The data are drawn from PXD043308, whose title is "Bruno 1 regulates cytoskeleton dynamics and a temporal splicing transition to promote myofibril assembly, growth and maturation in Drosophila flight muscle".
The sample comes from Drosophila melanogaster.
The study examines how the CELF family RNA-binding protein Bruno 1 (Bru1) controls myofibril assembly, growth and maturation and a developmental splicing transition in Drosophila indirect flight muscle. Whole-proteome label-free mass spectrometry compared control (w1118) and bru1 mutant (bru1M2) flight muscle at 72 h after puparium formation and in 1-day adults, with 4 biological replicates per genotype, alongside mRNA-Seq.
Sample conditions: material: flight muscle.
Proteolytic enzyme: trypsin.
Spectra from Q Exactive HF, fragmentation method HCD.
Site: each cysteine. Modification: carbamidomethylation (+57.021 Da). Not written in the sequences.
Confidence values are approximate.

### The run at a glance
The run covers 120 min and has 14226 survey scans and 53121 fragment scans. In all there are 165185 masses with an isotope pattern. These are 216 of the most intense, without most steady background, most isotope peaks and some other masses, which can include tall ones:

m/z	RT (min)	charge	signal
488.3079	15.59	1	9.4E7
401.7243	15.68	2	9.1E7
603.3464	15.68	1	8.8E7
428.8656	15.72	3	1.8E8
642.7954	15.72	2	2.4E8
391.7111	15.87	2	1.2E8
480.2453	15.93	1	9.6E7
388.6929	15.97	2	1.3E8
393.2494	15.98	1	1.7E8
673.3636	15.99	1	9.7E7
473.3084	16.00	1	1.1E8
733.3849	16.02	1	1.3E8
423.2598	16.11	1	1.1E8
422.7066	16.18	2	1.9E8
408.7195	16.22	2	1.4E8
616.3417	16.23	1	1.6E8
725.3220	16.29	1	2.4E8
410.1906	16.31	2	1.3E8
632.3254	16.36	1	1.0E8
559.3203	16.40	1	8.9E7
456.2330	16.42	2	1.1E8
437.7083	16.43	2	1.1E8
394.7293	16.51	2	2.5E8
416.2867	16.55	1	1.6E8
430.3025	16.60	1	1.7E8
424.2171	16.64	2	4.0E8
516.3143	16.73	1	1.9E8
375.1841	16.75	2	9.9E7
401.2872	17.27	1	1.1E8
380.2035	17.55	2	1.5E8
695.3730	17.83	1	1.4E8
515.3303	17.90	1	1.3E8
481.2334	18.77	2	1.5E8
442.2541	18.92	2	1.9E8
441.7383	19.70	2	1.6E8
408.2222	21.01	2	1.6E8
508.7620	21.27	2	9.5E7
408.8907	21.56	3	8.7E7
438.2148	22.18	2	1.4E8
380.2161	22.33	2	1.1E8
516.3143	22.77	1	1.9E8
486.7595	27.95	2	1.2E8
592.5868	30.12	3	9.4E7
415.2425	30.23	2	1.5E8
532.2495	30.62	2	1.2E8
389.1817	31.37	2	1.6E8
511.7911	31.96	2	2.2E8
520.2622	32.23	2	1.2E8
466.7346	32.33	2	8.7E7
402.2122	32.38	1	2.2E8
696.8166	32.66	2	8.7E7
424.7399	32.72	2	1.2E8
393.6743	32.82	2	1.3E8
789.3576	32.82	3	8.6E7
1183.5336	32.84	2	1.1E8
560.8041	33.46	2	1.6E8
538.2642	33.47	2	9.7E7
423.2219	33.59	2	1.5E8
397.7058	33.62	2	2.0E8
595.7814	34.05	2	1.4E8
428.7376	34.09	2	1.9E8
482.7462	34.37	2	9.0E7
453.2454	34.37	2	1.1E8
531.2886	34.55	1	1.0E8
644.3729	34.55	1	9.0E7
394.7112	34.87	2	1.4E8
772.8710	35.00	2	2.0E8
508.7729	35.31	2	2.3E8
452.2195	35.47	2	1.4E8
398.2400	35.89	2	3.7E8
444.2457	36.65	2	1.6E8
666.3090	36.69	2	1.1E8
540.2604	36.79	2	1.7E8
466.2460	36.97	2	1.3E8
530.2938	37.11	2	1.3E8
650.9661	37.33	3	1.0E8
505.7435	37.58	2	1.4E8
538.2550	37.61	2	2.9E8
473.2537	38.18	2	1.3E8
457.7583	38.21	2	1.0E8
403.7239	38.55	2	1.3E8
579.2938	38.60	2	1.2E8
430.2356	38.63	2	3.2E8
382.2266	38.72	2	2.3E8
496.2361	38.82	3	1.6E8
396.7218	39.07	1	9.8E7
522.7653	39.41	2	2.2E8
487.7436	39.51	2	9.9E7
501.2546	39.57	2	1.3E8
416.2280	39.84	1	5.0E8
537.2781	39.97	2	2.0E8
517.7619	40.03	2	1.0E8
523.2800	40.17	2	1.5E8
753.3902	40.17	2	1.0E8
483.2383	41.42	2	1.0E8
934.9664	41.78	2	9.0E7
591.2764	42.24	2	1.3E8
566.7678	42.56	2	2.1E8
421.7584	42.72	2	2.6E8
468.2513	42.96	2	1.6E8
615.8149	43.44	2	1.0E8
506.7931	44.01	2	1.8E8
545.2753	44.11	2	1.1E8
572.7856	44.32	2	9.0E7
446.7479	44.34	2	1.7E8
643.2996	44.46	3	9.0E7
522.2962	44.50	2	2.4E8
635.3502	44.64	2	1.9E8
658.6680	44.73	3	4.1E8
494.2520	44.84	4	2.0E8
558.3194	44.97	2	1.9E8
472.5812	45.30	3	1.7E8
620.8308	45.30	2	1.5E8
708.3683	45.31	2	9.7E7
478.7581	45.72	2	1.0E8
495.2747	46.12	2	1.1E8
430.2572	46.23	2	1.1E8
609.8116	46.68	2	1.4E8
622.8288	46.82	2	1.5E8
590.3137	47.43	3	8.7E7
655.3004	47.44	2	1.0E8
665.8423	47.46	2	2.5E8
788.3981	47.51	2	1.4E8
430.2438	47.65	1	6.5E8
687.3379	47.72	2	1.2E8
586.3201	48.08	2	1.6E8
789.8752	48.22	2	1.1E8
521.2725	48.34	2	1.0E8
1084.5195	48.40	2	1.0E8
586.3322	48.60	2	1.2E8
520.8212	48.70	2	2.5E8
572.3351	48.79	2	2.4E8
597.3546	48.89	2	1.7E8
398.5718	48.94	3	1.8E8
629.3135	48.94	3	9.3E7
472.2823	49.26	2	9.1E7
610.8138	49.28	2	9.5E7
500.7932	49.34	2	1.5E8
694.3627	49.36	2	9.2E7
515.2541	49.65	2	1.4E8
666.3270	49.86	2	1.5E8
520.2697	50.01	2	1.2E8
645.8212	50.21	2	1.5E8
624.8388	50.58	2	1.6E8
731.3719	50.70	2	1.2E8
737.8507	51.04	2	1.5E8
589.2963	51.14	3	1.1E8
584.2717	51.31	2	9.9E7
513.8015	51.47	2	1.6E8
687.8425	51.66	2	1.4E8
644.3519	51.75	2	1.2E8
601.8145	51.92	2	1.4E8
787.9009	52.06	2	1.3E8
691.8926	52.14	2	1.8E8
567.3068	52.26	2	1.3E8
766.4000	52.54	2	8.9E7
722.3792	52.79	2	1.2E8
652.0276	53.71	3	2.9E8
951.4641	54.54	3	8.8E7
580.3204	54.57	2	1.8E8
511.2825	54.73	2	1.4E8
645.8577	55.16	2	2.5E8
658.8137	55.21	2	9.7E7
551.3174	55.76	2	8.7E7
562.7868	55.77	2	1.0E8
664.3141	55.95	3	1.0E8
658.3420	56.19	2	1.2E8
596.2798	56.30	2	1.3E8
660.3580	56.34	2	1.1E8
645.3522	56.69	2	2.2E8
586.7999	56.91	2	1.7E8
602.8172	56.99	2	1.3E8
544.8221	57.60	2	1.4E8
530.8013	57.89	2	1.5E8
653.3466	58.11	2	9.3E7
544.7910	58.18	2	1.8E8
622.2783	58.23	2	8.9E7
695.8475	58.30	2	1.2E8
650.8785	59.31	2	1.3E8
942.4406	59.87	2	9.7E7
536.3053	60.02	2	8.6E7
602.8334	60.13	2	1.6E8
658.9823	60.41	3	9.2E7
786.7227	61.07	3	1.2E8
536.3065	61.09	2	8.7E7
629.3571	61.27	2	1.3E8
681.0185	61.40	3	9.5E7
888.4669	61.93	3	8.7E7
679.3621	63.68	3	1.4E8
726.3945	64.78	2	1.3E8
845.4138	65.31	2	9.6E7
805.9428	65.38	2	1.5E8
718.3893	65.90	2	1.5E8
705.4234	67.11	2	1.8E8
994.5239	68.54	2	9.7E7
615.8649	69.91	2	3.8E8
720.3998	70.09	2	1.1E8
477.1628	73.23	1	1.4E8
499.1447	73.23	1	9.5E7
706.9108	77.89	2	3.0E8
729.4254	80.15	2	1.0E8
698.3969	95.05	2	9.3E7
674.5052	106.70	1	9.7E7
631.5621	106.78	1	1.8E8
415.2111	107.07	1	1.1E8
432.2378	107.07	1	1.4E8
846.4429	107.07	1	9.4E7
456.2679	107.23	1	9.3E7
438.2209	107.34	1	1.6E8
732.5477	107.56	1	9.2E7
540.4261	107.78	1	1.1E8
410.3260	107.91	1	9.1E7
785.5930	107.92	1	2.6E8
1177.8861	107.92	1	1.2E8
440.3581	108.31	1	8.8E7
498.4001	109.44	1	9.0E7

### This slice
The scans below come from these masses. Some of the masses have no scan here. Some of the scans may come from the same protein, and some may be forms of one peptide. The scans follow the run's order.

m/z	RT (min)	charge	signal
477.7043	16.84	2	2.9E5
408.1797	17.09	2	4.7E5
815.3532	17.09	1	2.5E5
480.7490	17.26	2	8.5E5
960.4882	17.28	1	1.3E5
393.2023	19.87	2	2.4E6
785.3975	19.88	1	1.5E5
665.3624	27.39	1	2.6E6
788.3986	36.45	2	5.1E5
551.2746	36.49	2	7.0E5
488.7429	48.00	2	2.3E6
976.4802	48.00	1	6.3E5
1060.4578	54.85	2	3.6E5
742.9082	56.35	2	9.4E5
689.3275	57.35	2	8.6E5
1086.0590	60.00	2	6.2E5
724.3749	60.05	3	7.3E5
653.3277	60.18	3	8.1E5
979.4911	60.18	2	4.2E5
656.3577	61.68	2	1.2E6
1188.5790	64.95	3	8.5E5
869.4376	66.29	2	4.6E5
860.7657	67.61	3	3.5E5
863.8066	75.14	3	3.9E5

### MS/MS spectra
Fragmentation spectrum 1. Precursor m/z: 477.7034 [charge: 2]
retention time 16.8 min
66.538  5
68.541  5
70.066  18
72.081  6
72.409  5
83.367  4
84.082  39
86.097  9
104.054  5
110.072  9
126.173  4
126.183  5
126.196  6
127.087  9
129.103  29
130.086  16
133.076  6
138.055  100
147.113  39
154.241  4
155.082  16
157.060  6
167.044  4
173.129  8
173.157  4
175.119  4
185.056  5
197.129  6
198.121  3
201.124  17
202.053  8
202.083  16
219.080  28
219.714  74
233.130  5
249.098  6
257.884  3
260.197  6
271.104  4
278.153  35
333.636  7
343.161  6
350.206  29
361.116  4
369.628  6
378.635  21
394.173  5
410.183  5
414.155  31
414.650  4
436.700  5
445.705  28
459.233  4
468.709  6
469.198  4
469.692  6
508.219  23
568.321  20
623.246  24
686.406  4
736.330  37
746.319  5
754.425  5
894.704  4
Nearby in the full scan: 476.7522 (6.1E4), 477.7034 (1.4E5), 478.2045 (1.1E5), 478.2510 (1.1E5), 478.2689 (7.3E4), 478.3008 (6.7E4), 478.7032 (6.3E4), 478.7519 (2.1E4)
Ions assigned:
mz,ion
84.082,imm. K-NH3
86.097,imm. L/I
104.054,imm. M
129.103,y1-H2O
130.086,y1-NH3
147.113,y1
155.082,b2-CH4SO
219.080,b2
343.161,int. IDN
394.173,y3
445.705,parent-CH4SO++
508.219,y4
623.246,y5
736.330,y6
Interpretation: AM(+15.99)IDNCSK (confidence 0.99)
Source protein: Carnitine palmitoyltransferase 2 (CPT2, Q9VZW7)

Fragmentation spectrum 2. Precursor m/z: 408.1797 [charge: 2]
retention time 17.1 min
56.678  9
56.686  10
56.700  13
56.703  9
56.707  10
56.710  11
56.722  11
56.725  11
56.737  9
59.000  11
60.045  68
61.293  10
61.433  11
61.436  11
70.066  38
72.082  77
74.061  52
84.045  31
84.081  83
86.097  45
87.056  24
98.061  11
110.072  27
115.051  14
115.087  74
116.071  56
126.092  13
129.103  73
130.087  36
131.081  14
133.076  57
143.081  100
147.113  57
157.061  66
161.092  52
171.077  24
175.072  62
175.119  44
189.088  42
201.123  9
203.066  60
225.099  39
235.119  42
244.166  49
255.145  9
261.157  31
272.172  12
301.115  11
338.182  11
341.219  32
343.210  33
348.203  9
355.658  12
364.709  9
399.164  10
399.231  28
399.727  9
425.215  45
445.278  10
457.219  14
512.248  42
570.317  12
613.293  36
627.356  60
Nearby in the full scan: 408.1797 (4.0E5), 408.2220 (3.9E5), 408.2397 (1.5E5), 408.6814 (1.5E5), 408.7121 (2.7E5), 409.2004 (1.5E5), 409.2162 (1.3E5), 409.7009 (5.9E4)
Ions assigned:
mz,ion
60.045,a1
74.061,imm. T
175.072,a2
175.119,y1
203.066,b2
338.182,y2
355.658,y6-H2O++
425.215,y3
512.248,y4
613.293,y5
Interpretation: SDTSSYR (confidence 0.99)
Source protein: Carnitine palmitoyltransferase 2 (CPT2, Q9VZW7)

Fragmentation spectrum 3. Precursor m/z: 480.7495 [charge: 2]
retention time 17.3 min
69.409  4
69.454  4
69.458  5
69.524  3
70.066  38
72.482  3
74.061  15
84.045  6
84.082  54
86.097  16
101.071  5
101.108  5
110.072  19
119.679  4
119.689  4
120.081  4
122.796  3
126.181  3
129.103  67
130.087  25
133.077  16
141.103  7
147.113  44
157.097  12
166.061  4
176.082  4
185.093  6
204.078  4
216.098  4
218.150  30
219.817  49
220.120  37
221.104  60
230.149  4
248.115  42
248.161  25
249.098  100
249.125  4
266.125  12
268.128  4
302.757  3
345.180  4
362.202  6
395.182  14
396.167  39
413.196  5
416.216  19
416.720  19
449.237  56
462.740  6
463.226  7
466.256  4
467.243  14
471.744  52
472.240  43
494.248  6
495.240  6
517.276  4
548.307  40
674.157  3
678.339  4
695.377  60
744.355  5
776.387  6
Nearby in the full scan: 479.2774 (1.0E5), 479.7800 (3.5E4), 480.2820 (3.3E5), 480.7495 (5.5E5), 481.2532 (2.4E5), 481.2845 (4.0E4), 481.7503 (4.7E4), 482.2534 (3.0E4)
Ions assigned:
mz,ion
74.061,imm. T
84.045,imm. Q-NH3
84.082,imm. K-NH3
101.071,a1
101.108,imm. K
110.072,imm. H
120.081,imm. F
129.103,y1-H2O
130.087,y1-NH3
147.113,y1
216.098,int. NT
230.149,y2-H2O
248.115,b2-H2O
248.161,y2
249.098,b2-NH3
266.125,b2
345.180,y3-NH3
362.202,y3
395.182,b3-H2O
396.167,b3-NH3
413.196,b3
416.720,y7++
449.237,y4
471.744,parent-H2O++
472.240,parent-NH3++
494.248,b4-H2O
495.240,b4-NH3
548.307,y5
678.339,y6-NH3
695.377,y6
Interpretation: QHFVSNTK (confidence 0.99)
Source protein: Carnitine palmitoyltransferase 2 (CPT2, Q9VZW7)

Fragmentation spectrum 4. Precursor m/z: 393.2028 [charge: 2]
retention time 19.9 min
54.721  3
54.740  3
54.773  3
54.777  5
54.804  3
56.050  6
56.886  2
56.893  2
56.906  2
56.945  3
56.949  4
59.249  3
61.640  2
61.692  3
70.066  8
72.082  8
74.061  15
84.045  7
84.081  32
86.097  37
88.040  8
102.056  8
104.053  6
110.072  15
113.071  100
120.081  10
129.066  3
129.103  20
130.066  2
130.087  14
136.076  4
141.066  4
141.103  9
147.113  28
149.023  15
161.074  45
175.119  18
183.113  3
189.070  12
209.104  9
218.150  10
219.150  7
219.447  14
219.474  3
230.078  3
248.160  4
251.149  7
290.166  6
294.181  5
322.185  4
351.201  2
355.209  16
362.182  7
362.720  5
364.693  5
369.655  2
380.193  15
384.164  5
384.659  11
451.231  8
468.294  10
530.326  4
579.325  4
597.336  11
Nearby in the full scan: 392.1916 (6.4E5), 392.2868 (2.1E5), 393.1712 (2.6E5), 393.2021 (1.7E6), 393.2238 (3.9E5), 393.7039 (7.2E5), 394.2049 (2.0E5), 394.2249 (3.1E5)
Ions assigned:
mz,ion
84.045,imm. E-H2O
84.081,imm. K-NH3
86.097,imm. L/I
102.056,imm. E
104.053,imm. M
110.072,imm. H
129.103,y1-H2O
130.087,y1-NH3
147.113,y1
161.074,a2
189.070,b2
218.150,y2
290.166,y5-H2O++
322.185,int. LHA
355.209,y3
362.182,int. ELH-H2O
364.693,y6++
380.193,int. ELH
451.231,int. ELHA
468.294,y4
579.325,y5-H2O
597.336,y5
Interpretation: GMELHAK (confidence 0.99)
Source protein: Carnitine palmitoyltransferase 2 (CPT2, Q9VZW7)

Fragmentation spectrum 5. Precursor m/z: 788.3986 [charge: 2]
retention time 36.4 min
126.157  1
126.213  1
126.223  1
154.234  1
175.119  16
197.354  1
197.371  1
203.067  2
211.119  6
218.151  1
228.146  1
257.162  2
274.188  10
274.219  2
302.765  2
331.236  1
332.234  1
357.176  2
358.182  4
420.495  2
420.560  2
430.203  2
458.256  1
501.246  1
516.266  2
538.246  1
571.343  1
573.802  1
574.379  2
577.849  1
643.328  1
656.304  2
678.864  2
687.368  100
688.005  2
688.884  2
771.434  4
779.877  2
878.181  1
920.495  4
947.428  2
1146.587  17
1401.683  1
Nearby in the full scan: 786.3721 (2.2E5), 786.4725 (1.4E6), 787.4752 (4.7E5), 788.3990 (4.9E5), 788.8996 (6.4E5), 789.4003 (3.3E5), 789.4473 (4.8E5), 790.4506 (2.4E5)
Ions assigned:
mz,ion
175.119,y1
203.067,b2
228.146,int. AR
257.162,y2-NH3
274.188,y2
430.203,b4
516.266,y8-H2O++
538.246,b9++
573.802,y9++
643.328,y10-NH3++
656.304,b6
678.864,y11-NH3++
687.368,y11++
779.877,parent-NH3++
920.495,y7
947.428,b8
1146.587,y9
1401.683,b12
Interpretation: SDARPEYQQQVVR (confidence 0.99)
Source protein: Carnitine palmitoyltransferase 2 (CPT2, Q9VZW7)

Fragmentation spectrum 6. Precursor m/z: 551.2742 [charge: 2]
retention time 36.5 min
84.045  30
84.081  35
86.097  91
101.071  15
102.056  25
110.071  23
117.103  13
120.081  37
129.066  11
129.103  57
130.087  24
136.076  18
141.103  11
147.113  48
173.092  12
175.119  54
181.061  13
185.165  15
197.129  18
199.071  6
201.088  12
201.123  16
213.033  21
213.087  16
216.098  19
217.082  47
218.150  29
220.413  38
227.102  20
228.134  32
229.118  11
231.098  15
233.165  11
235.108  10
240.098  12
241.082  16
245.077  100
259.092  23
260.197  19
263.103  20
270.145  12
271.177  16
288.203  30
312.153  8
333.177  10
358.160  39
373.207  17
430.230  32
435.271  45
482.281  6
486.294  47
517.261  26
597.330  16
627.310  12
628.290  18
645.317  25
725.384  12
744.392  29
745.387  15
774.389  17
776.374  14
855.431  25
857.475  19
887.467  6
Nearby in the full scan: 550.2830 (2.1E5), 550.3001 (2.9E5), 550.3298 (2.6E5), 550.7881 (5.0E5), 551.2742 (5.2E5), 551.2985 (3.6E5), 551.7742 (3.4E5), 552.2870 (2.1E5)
Ions assigned:
mz,ion
84.045,imm. E-H2O
84.081,imm. K-NH3
86.097,imm. L/I
101.071,imm. Q
102.056,imm. E
129.103,y1-H2O
130.087,y1-NH3
147.113,y1
201.123,y2-NH3
217.082,a2
218.150,y2
245.077,b2
333.177,y3
358.160,b3
430.230,y4
517.261,y5
627.310,y6-H2O
628.290,y6-NH3
645.317,y6
744.392,y7
857.475,y8
Interpretation: DELVQSPDAK (confidence 0.99)
Source protein: Carnitine palmitoyltransferase 2 (CPT2, Q9VZW7)

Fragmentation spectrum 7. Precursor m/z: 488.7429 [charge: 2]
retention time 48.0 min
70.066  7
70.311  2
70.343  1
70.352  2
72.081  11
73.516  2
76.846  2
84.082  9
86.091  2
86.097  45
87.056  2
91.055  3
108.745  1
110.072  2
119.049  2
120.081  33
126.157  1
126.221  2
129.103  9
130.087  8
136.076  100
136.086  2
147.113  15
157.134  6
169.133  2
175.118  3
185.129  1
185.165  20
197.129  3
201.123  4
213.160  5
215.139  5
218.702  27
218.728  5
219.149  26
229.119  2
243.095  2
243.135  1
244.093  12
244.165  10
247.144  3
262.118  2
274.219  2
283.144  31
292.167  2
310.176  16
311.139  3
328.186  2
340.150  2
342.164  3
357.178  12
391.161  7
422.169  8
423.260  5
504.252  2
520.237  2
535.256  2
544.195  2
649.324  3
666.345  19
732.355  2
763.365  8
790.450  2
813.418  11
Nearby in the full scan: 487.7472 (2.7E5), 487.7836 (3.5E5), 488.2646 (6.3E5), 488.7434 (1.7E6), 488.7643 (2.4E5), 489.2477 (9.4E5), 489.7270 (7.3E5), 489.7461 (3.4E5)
Ions assigned:
mz,ion
84.082,imm. K-NH3
86.097,imm. L/I
87.056,imm. N
120.081,imm. F
129.103,y1-H2O
130.087,y1-NH3
136.076,imm. Y
147.113,y1
215.139,int. EL-CO
243.135,int. EL
244.093,int. NE
262.118,int. FN
283.144,a2
292.167,y2-H2O
310.176,y2
311.139,b2
357.178,int. NEL
391.161,int. FNE
423.260,y3
520.237,int. NELY
649.324,y5-NH3
666.345,y5
813.418,y6
Interpretation: YFNELYK (confidence 0.99)
Source protein: Carnitine palmitoyltransferase 2 (CPT2, Q9VZW7)
Looks chimeric with: LVDIICDK (2+, m/z 488.26): b2 213.160, b3 328.186, y3 422.169, y4 535.256, y6 763.365

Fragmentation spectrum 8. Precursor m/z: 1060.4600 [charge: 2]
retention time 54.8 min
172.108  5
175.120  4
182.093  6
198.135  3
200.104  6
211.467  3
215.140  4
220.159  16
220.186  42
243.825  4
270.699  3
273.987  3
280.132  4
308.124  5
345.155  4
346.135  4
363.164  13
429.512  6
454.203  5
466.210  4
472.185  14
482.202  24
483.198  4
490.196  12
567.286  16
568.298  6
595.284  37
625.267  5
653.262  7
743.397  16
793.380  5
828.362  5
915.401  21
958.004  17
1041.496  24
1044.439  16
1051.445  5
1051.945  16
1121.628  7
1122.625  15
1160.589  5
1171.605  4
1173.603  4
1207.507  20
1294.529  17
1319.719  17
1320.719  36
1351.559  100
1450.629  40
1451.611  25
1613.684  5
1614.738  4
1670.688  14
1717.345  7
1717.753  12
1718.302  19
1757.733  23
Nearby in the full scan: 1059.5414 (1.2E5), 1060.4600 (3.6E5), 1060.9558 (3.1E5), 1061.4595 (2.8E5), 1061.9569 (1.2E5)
Ions assigned:
mz,ion
172.108,a2
175.120,y1
182.093,b2-H2O
200.104,b2
308.124,int. YSG
345.155,b3-H2O
346.135,b3-NH3
363.164,b3
490.196,b5-NH3
653.262,b6-NH3
828.362,y7
915.401,y8
1044.439,y9
1051.445,parent-H2O++
1051.945,parent-NH3++
1207.507,y10
1294.529,y11
1351.559,y12
1450.629,y13
1613.684,y14
1670.688,y15
1757.733,y16
Interpretation: QAYSGYVGSYESCSTSAFR (confidence 0.98)
Source protein: Carnitine palmitoyltransferase 2 (CPT2, Q9VZW7)

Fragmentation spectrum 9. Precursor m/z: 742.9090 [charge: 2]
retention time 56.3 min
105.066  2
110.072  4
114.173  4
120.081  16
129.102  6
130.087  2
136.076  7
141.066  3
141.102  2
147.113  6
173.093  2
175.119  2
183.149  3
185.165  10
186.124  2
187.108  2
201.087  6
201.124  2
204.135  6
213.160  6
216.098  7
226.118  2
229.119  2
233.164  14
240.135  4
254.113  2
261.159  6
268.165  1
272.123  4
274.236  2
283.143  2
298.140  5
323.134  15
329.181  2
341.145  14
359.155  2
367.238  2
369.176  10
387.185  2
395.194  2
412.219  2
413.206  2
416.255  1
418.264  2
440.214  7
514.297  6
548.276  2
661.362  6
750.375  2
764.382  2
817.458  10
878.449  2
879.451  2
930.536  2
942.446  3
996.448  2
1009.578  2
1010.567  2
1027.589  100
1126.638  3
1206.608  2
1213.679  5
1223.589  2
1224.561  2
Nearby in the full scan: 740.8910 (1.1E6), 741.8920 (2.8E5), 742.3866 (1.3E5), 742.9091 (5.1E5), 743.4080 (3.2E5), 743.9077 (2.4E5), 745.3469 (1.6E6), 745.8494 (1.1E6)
Ions assigned:
mz,ion
173.093,a2
175.119,y1
185.165,int. VL-CO
187.108,int. SV
201.087,b2
213.160,int. VL
254.113,b3-H2O
268.165,int. PLG
272.123,b3
329.181,int. AASV
341.145,b4-H2O
359.155,b4
440.214,b5-H2O
514.297,y10++
548.276,y5
661.362,y6
817.458,y8
930.536,y9
1009.578,y10-H2O
1010.567,y10-NH3
1027.589,y10
1213.679,y12
Interpretation: EAASVPLGVLTSGQR (confidence 0.99)
Source protein: Carnitine palmitoyltransferase 2 (CPT2, Q9VZW7)

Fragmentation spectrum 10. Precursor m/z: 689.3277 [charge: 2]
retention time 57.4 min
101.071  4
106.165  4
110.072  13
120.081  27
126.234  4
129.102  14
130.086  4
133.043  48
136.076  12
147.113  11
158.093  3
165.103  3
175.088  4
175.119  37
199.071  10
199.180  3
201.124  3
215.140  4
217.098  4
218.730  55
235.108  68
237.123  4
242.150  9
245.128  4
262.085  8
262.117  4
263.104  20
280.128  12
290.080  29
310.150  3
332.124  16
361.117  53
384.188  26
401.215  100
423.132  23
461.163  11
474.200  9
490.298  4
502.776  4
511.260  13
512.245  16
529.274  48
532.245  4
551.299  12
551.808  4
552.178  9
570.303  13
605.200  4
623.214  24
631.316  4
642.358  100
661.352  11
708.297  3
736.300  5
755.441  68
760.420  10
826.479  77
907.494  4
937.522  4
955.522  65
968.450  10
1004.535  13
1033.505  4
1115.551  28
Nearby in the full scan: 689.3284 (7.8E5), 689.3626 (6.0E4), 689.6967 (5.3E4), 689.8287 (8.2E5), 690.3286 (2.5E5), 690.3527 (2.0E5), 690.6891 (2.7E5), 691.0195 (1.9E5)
Ions assigned:
mz,ion
101.071,imm. Q
120.081,imm. F
133.043,imm. C(cam)
158.093,y1-NH3
175.119,y1
235.108,a2
242.150,int. LQ
262.085,int. CE-CO
263.104,b2
290.080,int. CE
361.117,int. CEA
384.188,y3-NH3
401.215,y3
423.132,b3
474.200,int. CEAI
511.260,y4-H2O
512.245,y4-NH3
529.274,y4
552.178,b4
605.200,b5-H2O
623.214,b5
642.358,y5
736.300,b6
755.441,y6
826.479,y7
955.522,y8
1115.551,y9
Interpretation: DFCEAILQPER (confidence 0.99)
Source protein: Carnitine palmitoyltransferase 2 (CPT2, Q9VZW7)

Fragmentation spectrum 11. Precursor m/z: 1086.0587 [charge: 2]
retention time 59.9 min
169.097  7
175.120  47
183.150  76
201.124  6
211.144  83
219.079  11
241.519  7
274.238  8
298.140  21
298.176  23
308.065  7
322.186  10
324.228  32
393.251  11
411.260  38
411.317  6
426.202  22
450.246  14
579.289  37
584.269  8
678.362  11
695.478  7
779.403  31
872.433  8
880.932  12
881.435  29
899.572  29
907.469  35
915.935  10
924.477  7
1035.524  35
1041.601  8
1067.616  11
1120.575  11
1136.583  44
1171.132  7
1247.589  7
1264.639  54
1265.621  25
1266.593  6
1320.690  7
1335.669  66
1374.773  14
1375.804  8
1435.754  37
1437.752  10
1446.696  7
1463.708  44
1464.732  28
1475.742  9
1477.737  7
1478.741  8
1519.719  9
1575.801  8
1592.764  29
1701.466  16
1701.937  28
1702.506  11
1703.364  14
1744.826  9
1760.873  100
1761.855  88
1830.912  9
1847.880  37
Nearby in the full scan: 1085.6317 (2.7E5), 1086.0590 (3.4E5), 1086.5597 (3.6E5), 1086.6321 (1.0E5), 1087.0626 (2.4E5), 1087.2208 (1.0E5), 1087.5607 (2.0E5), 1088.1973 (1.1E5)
Ions assigned:
mz,ion
169.097,int. PA
175.120,y1
183.150,a2
201.124,int. LS
211.144,b2
298.140,int. PAE
298.176,int. LSP
322.186,y2
324.228,b3
393.251,b4-H2O
411.260,b4
450.246,y3
579.289,y4
678.362,y5
779.403,y6
872.433,y15-NH3++
880.932,y15++
907.469,y7
915.935,y16-NH3++
1035.524,y8
1136.583,b11
1247.589,y10-NH3
1264.639,b12
1335.669,y11
1446.696,y12-NH3
1463.708,y12
1475.742,b14-H2O
1575.801,b15-NH3
1592.764,y13
1760.873,y15
1847.880,y16
Interpretation: PLLSPAEQAQTQQTVEQFR (confidence 0.99)
Source protein: Carnitine palmitoyltransferase 2 (CPT2, Q9VZW7)

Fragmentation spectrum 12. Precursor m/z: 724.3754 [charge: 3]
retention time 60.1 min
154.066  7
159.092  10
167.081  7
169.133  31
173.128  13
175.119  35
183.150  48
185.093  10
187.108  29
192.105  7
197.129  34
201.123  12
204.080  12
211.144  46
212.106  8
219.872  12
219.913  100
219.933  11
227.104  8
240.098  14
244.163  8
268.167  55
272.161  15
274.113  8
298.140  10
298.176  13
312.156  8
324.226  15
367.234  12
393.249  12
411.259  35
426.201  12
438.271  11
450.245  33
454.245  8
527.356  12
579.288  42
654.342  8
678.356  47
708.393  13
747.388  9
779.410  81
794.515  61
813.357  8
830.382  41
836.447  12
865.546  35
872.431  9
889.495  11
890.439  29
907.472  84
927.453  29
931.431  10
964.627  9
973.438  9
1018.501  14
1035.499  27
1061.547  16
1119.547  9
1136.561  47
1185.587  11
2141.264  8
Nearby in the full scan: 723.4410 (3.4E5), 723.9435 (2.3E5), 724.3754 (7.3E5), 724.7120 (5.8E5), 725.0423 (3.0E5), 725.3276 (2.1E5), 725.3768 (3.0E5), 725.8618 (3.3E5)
Same neutral mass as scan 11, at another charge and at about the same time. Shared peaks include that scan's b2, b3, b4, y1, y3, y4, y5 and y6.
Ions assigned:
mz,ion
167.081,int. SP-H2O
173.128,int. LS-CO
175.119,y1
183.150,a2
185.093,int. SP
201.123,int. LS
211.144,b2
298.140,int. PAE
298.176,int. LSP
324.226,b3
393.249,b4-H2O
411.259,b4
426.201,int. PAEQ
450.245,y3
579.288,y4
678.356,y5
708.393,b7
779.410,y6
836.447,b8
890.439,y7-NH3
907.472,b9
1136.561,y9
Interpretation: PLLSPAEQAQTQQTVEQFR (confidence 0.99)
Source protein: Carnitine palmitoyltransferase 2 (CPT2, Q9VZW7)

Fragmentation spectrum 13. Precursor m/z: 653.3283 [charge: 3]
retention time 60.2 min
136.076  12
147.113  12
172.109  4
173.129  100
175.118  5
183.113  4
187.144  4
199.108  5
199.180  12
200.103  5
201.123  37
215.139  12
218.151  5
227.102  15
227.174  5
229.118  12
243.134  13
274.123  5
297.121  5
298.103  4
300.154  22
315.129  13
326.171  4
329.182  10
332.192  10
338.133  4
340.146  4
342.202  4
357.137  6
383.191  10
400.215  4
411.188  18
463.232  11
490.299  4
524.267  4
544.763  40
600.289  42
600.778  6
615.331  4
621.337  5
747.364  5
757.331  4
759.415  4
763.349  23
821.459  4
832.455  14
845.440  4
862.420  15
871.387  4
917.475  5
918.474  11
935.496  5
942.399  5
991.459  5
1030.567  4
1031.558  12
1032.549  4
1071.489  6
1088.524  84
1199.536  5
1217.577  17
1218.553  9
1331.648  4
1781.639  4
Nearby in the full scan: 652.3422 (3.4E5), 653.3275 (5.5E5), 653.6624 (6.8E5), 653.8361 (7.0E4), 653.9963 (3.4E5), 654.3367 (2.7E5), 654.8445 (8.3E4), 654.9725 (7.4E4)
Ions assigned:
mz,ion
136.076,imm. Y
147.113,y1
172.109,int. QA-CO
173.129,a2
183.113,b2-H2O
199.108,int. EP-CO
199.180,int. LL-CO
200.103,int. QA
201.123,b2
215.139,int. LE-CO
218.151,y2
227.102,int. EP
227.174,int. LL
229.118,int. DL
243.134,int. LE
300.154,int. ADL
315.129,int. QAD
326.171,int. PEV
329.182,b3
332.192,y3
342.202,int. DLL
383.191,b4-NH3
400.215,b4
463.232,y4
544.763,y9++
600.289,y5
600.778,y10-NH3++
757.331,int. PEVYHM
763.349,y6
862.420,y7
991.459,y8
1071.489,y9-NH3
1088.524,y9
1199.536,y10-H2O
1217.577,y10
Interpretation: SLQADLLEPEVYHMNAK (confidence 0.99)
Source protein: Carnitine palmitoyltransferase 2 (CPT2, Q9VZW7)

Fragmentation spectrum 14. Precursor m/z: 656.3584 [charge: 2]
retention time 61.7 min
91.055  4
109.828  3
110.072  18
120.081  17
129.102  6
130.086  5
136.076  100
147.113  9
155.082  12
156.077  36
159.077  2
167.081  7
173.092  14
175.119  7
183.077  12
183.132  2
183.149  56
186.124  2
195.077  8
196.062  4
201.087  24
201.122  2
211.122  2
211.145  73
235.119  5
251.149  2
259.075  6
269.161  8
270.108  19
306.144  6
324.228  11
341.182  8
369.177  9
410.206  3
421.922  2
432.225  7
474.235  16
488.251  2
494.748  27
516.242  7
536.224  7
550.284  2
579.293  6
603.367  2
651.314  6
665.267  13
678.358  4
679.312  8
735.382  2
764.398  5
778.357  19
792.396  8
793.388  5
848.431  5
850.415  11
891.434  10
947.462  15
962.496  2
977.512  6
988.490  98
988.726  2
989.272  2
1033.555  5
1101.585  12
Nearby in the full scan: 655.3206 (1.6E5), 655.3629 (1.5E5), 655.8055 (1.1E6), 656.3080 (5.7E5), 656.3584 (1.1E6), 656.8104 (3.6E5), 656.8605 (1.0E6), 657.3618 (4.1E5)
Ions assigned:
mz,ion
175.119,y1
183.149,a2
211.145,b2
324.228,b3
494.748,y8++
536.224,y4
665.267,y5
778.357,y6
891.434,y7
988.490,y8
Interpretation: LPIPLLENSCR (confidence 0.99)
Source protein: Carnitine palmitoyltransferase 2 (CPT2, Q9VZW7)

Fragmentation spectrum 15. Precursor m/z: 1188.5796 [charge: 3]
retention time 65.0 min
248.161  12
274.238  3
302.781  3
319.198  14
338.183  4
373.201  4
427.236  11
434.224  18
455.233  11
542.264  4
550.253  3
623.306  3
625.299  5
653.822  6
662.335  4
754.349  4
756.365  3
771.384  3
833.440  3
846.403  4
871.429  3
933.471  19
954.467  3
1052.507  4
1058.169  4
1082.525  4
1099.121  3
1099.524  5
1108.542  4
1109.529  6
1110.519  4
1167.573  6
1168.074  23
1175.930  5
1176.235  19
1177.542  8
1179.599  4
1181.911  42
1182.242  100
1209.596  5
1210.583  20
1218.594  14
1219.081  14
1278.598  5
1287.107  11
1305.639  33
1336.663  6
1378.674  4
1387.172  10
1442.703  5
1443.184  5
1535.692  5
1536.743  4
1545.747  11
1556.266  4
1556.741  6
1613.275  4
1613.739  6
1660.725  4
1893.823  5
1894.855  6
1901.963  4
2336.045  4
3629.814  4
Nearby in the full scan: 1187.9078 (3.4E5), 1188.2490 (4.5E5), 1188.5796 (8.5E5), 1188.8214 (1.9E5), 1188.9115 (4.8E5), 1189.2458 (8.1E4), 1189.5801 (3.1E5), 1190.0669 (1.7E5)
Ions assigned:
mz,ion
248.161,y2
319.198,y3
338.183,int. TVH
434.224,y4
455.233,b4-NH3
542.264,b5-NH3
623.306,y11-NH3++
653.822,b12-H2O++
662.335,y6
754.349,b14-NH3++
933.471,y16++
1052.507,y9
1108.542,b10-H2O
1109.529,b10-NH3
1110.519,y20-H2O++
1168.074,y21++
1181.911,parent-H2O+++
1182.242,parent-NH3+++
1209.596,b11-H2O
1210.583,b11-NH3
1218.594,y22++
1278.598,y23-NH3++
1287.107,y23++
1336.663,y24++
1378.674,b13-NH3
1387.172,y25++
1442.703,y26-H2O++
1443.184,y26-NH3++
1536.743,y28-H2O++
1545.747,y28++
1556.266,b28-NH3++
1613.275,b29-H2O++
1613.739,b29-NH3++
Interpretation: QPFVSTETVHTPAEGDFSNVRPINFEIDDATK with an M+2 precursor (confidence 0.90)
Source protein: Carnitine palmitoyltransferase 2 (CPT2, Q9VZW7)

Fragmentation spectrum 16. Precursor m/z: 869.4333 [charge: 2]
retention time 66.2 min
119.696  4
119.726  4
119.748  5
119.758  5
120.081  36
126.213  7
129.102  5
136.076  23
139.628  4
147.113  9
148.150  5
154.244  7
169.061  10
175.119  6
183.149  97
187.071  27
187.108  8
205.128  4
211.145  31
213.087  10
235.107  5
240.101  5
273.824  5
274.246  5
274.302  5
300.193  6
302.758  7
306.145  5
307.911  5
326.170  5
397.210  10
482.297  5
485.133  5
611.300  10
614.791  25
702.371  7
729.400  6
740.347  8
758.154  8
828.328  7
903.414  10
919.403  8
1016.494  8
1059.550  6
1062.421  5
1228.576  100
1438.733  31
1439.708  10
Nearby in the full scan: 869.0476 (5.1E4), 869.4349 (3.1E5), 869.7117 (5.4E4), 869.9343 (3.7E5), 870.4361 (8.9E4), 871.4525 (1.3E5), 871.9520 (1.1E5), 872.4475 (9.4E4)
Ions assigned:
mz,ion
129.102,y1-H2O
136.076,imm. Y
147.113,y1
169.061,b2-H2O
183.149,int. IP-CO
187.071,b2
211.145,int. IP
213.087,int. PD
235.107,int. AY
326.170,int. IPD
397.210,b4
611.300,y5
614.791,y10++
740.347,y6
903.414,y7
1016.494,y8
1228.576,y10
1438.733,y12
Interpretation: EGIPIPDLYETEAYK (confidence 0.99)
Source protein: Carnitine palmitoyltransferase 2 (CPT2, Q9VZW7)

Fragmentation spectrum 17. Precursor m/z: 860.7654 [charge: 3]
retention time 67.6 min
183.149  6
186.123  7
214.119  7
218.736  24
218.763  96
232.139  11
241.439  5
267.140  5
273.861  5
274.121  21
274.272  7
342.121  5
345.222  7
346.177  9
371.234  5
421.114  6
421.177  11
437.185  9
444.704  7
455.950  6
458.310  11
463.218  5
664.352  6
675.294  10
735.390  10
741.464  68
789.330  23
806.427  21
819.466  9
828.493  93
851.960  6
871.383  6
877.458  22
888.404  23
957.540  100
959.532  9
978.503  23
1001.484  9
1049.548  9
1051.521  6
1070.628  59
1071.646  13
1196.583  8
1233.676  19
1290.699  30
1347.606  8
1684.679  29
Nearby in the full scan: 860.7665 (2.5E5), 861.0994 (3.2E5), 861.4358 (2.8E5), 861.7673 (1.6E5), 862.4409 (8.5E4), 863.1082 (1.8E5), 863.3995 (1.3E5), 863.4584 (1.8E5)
Ions assigned:
mz,ion
186.123,int. VN-CO
214.119,int. VN
232.139,y2
342.121,b3
345.222,y3
371.234,y7++
444.704,b8++
458.310,y4
463.218,int. GYIE
675.294,b6
741.464,y7
789.330,b7
828.493,y8
871.383,b8-NH3
888.404,b8
957.540,y9
1001.484,b9
1070.628,y10
1233.676,y11
1290.699,y12
1347.606,b13
Interpretation: GHM(+15.99)YAVNVLDSSGYIESPSVILGR (confidence 0.99)
Source protein: Carnitine palmitoyltransferase 2 (CPT2, Q9VZW7)

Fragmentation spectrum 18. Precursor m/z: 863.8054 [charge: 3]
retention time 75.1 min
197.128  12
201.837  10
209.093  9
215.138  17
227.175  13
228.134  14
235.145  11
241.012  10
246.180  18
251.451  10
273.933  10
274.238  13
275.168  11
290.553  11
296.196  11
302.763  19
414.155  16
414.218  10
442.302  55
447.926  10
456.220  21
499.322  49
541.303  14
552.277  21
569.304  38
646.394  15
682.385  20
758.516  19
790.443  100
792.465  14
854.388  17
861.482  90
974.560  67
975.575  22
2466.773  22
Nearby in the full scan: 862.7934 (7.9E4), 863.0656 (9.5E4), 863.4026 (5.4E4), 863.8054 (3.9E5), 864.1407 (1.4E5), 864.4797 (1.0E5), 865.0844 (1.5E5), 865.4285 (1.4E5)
Ions assigned:
mz,ion
197.128,int. PV
215.138,int. TL
227.175,int. II
228.134,b2
246.180,y2
296.196,int. PVV
442.302,y4
456.220,b4
499.322,y5
552.277,b5-NH3
569.304,b5
646.394,y6
682.385,b6
790.443,y8
861.482,y9
974.560,y10
Interpretation: INNNIISTSTLGSDALLAGSFGPVVK with an M+1 precursor (confidence 0.90)
Source protein: Carnitine palmitoyltransferase 2 (CPT2, Q9VZW7)

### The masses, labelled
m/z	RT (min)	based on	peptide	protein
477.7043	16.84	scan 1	AM(+15.99)IDNCSK	CPT2
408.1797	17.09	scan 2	SDTSSYR	CPT2
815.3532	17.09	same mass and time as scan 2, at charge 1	SDTSSYR	CPT2
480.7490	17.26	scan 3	QHFVSNTK	CPT2
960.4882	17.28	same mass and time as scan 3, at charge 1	QHFVSNTK	CPT2
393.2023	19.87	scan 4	GMELHAK	CPT2
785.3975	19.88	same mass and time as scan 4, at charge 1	GMELHAK	CPT2
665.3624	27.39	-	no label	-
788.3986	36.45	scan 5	SDARPEYQQQVVR	CPT2
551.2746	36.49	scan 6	DELVQSPDAK	CPT2
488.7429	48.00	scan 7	YFNELYK	CPT2
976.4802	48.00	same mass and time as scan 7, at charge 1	YFNELYK	CPT2
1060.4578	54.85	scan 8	QAYSGYVGSYESCSTSAFR	CPT2
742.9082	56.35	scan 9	EAASVPLGVLTSGQR	CPT2
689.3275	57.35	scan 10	DFCEAILQPER	CPT2
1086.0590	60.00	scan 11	PLLSPAEQAQTQQTVEQFR	CPT2
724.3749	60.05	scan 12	PLLSPAEQAQTQQTVEQFR	CPT2
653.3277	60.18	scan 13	SLQADLLEPEVYHMNAK	CPT2
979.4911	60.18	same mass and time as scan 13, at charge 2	SLQADLLEPEVYHMNAK	CPT2
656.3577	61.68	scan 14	LPIPLLENSCR	CPT2
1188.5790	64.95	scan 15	QPFVSTETVHTPAEGDFSNVRPINFEIDDATK with an M+2 precursor	CPT2
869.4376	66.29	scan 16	EGIPIPDLYETEAYK	CPT2
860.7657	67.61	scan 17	GHM(+15.99)YAVNVLDSSGYIESPSVILGR	CPT2
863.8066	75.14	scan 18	INNNIISTSTLGSDALLAGSFGPVVK with an M+1 precursor	CPT2

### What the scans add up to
- Scans 1, 2, 3, 4, 5, 6, 7, 8, 9, 10, 11, 12, 13, 14, 15, 16, 17 and 18: 17 peptides of Carnitine palmitoyltransferase 2 (CPT2, Q9VZW7). These scans cover residues 48-58, 66-84, 88-94, 135-147, 161-177, 179-185, 228-237, 245-268, 280-294, 302-309, 388-394, 399-430, 483-501, 517-527, 537-544, 573-587 and 589-614 of its 667 residues.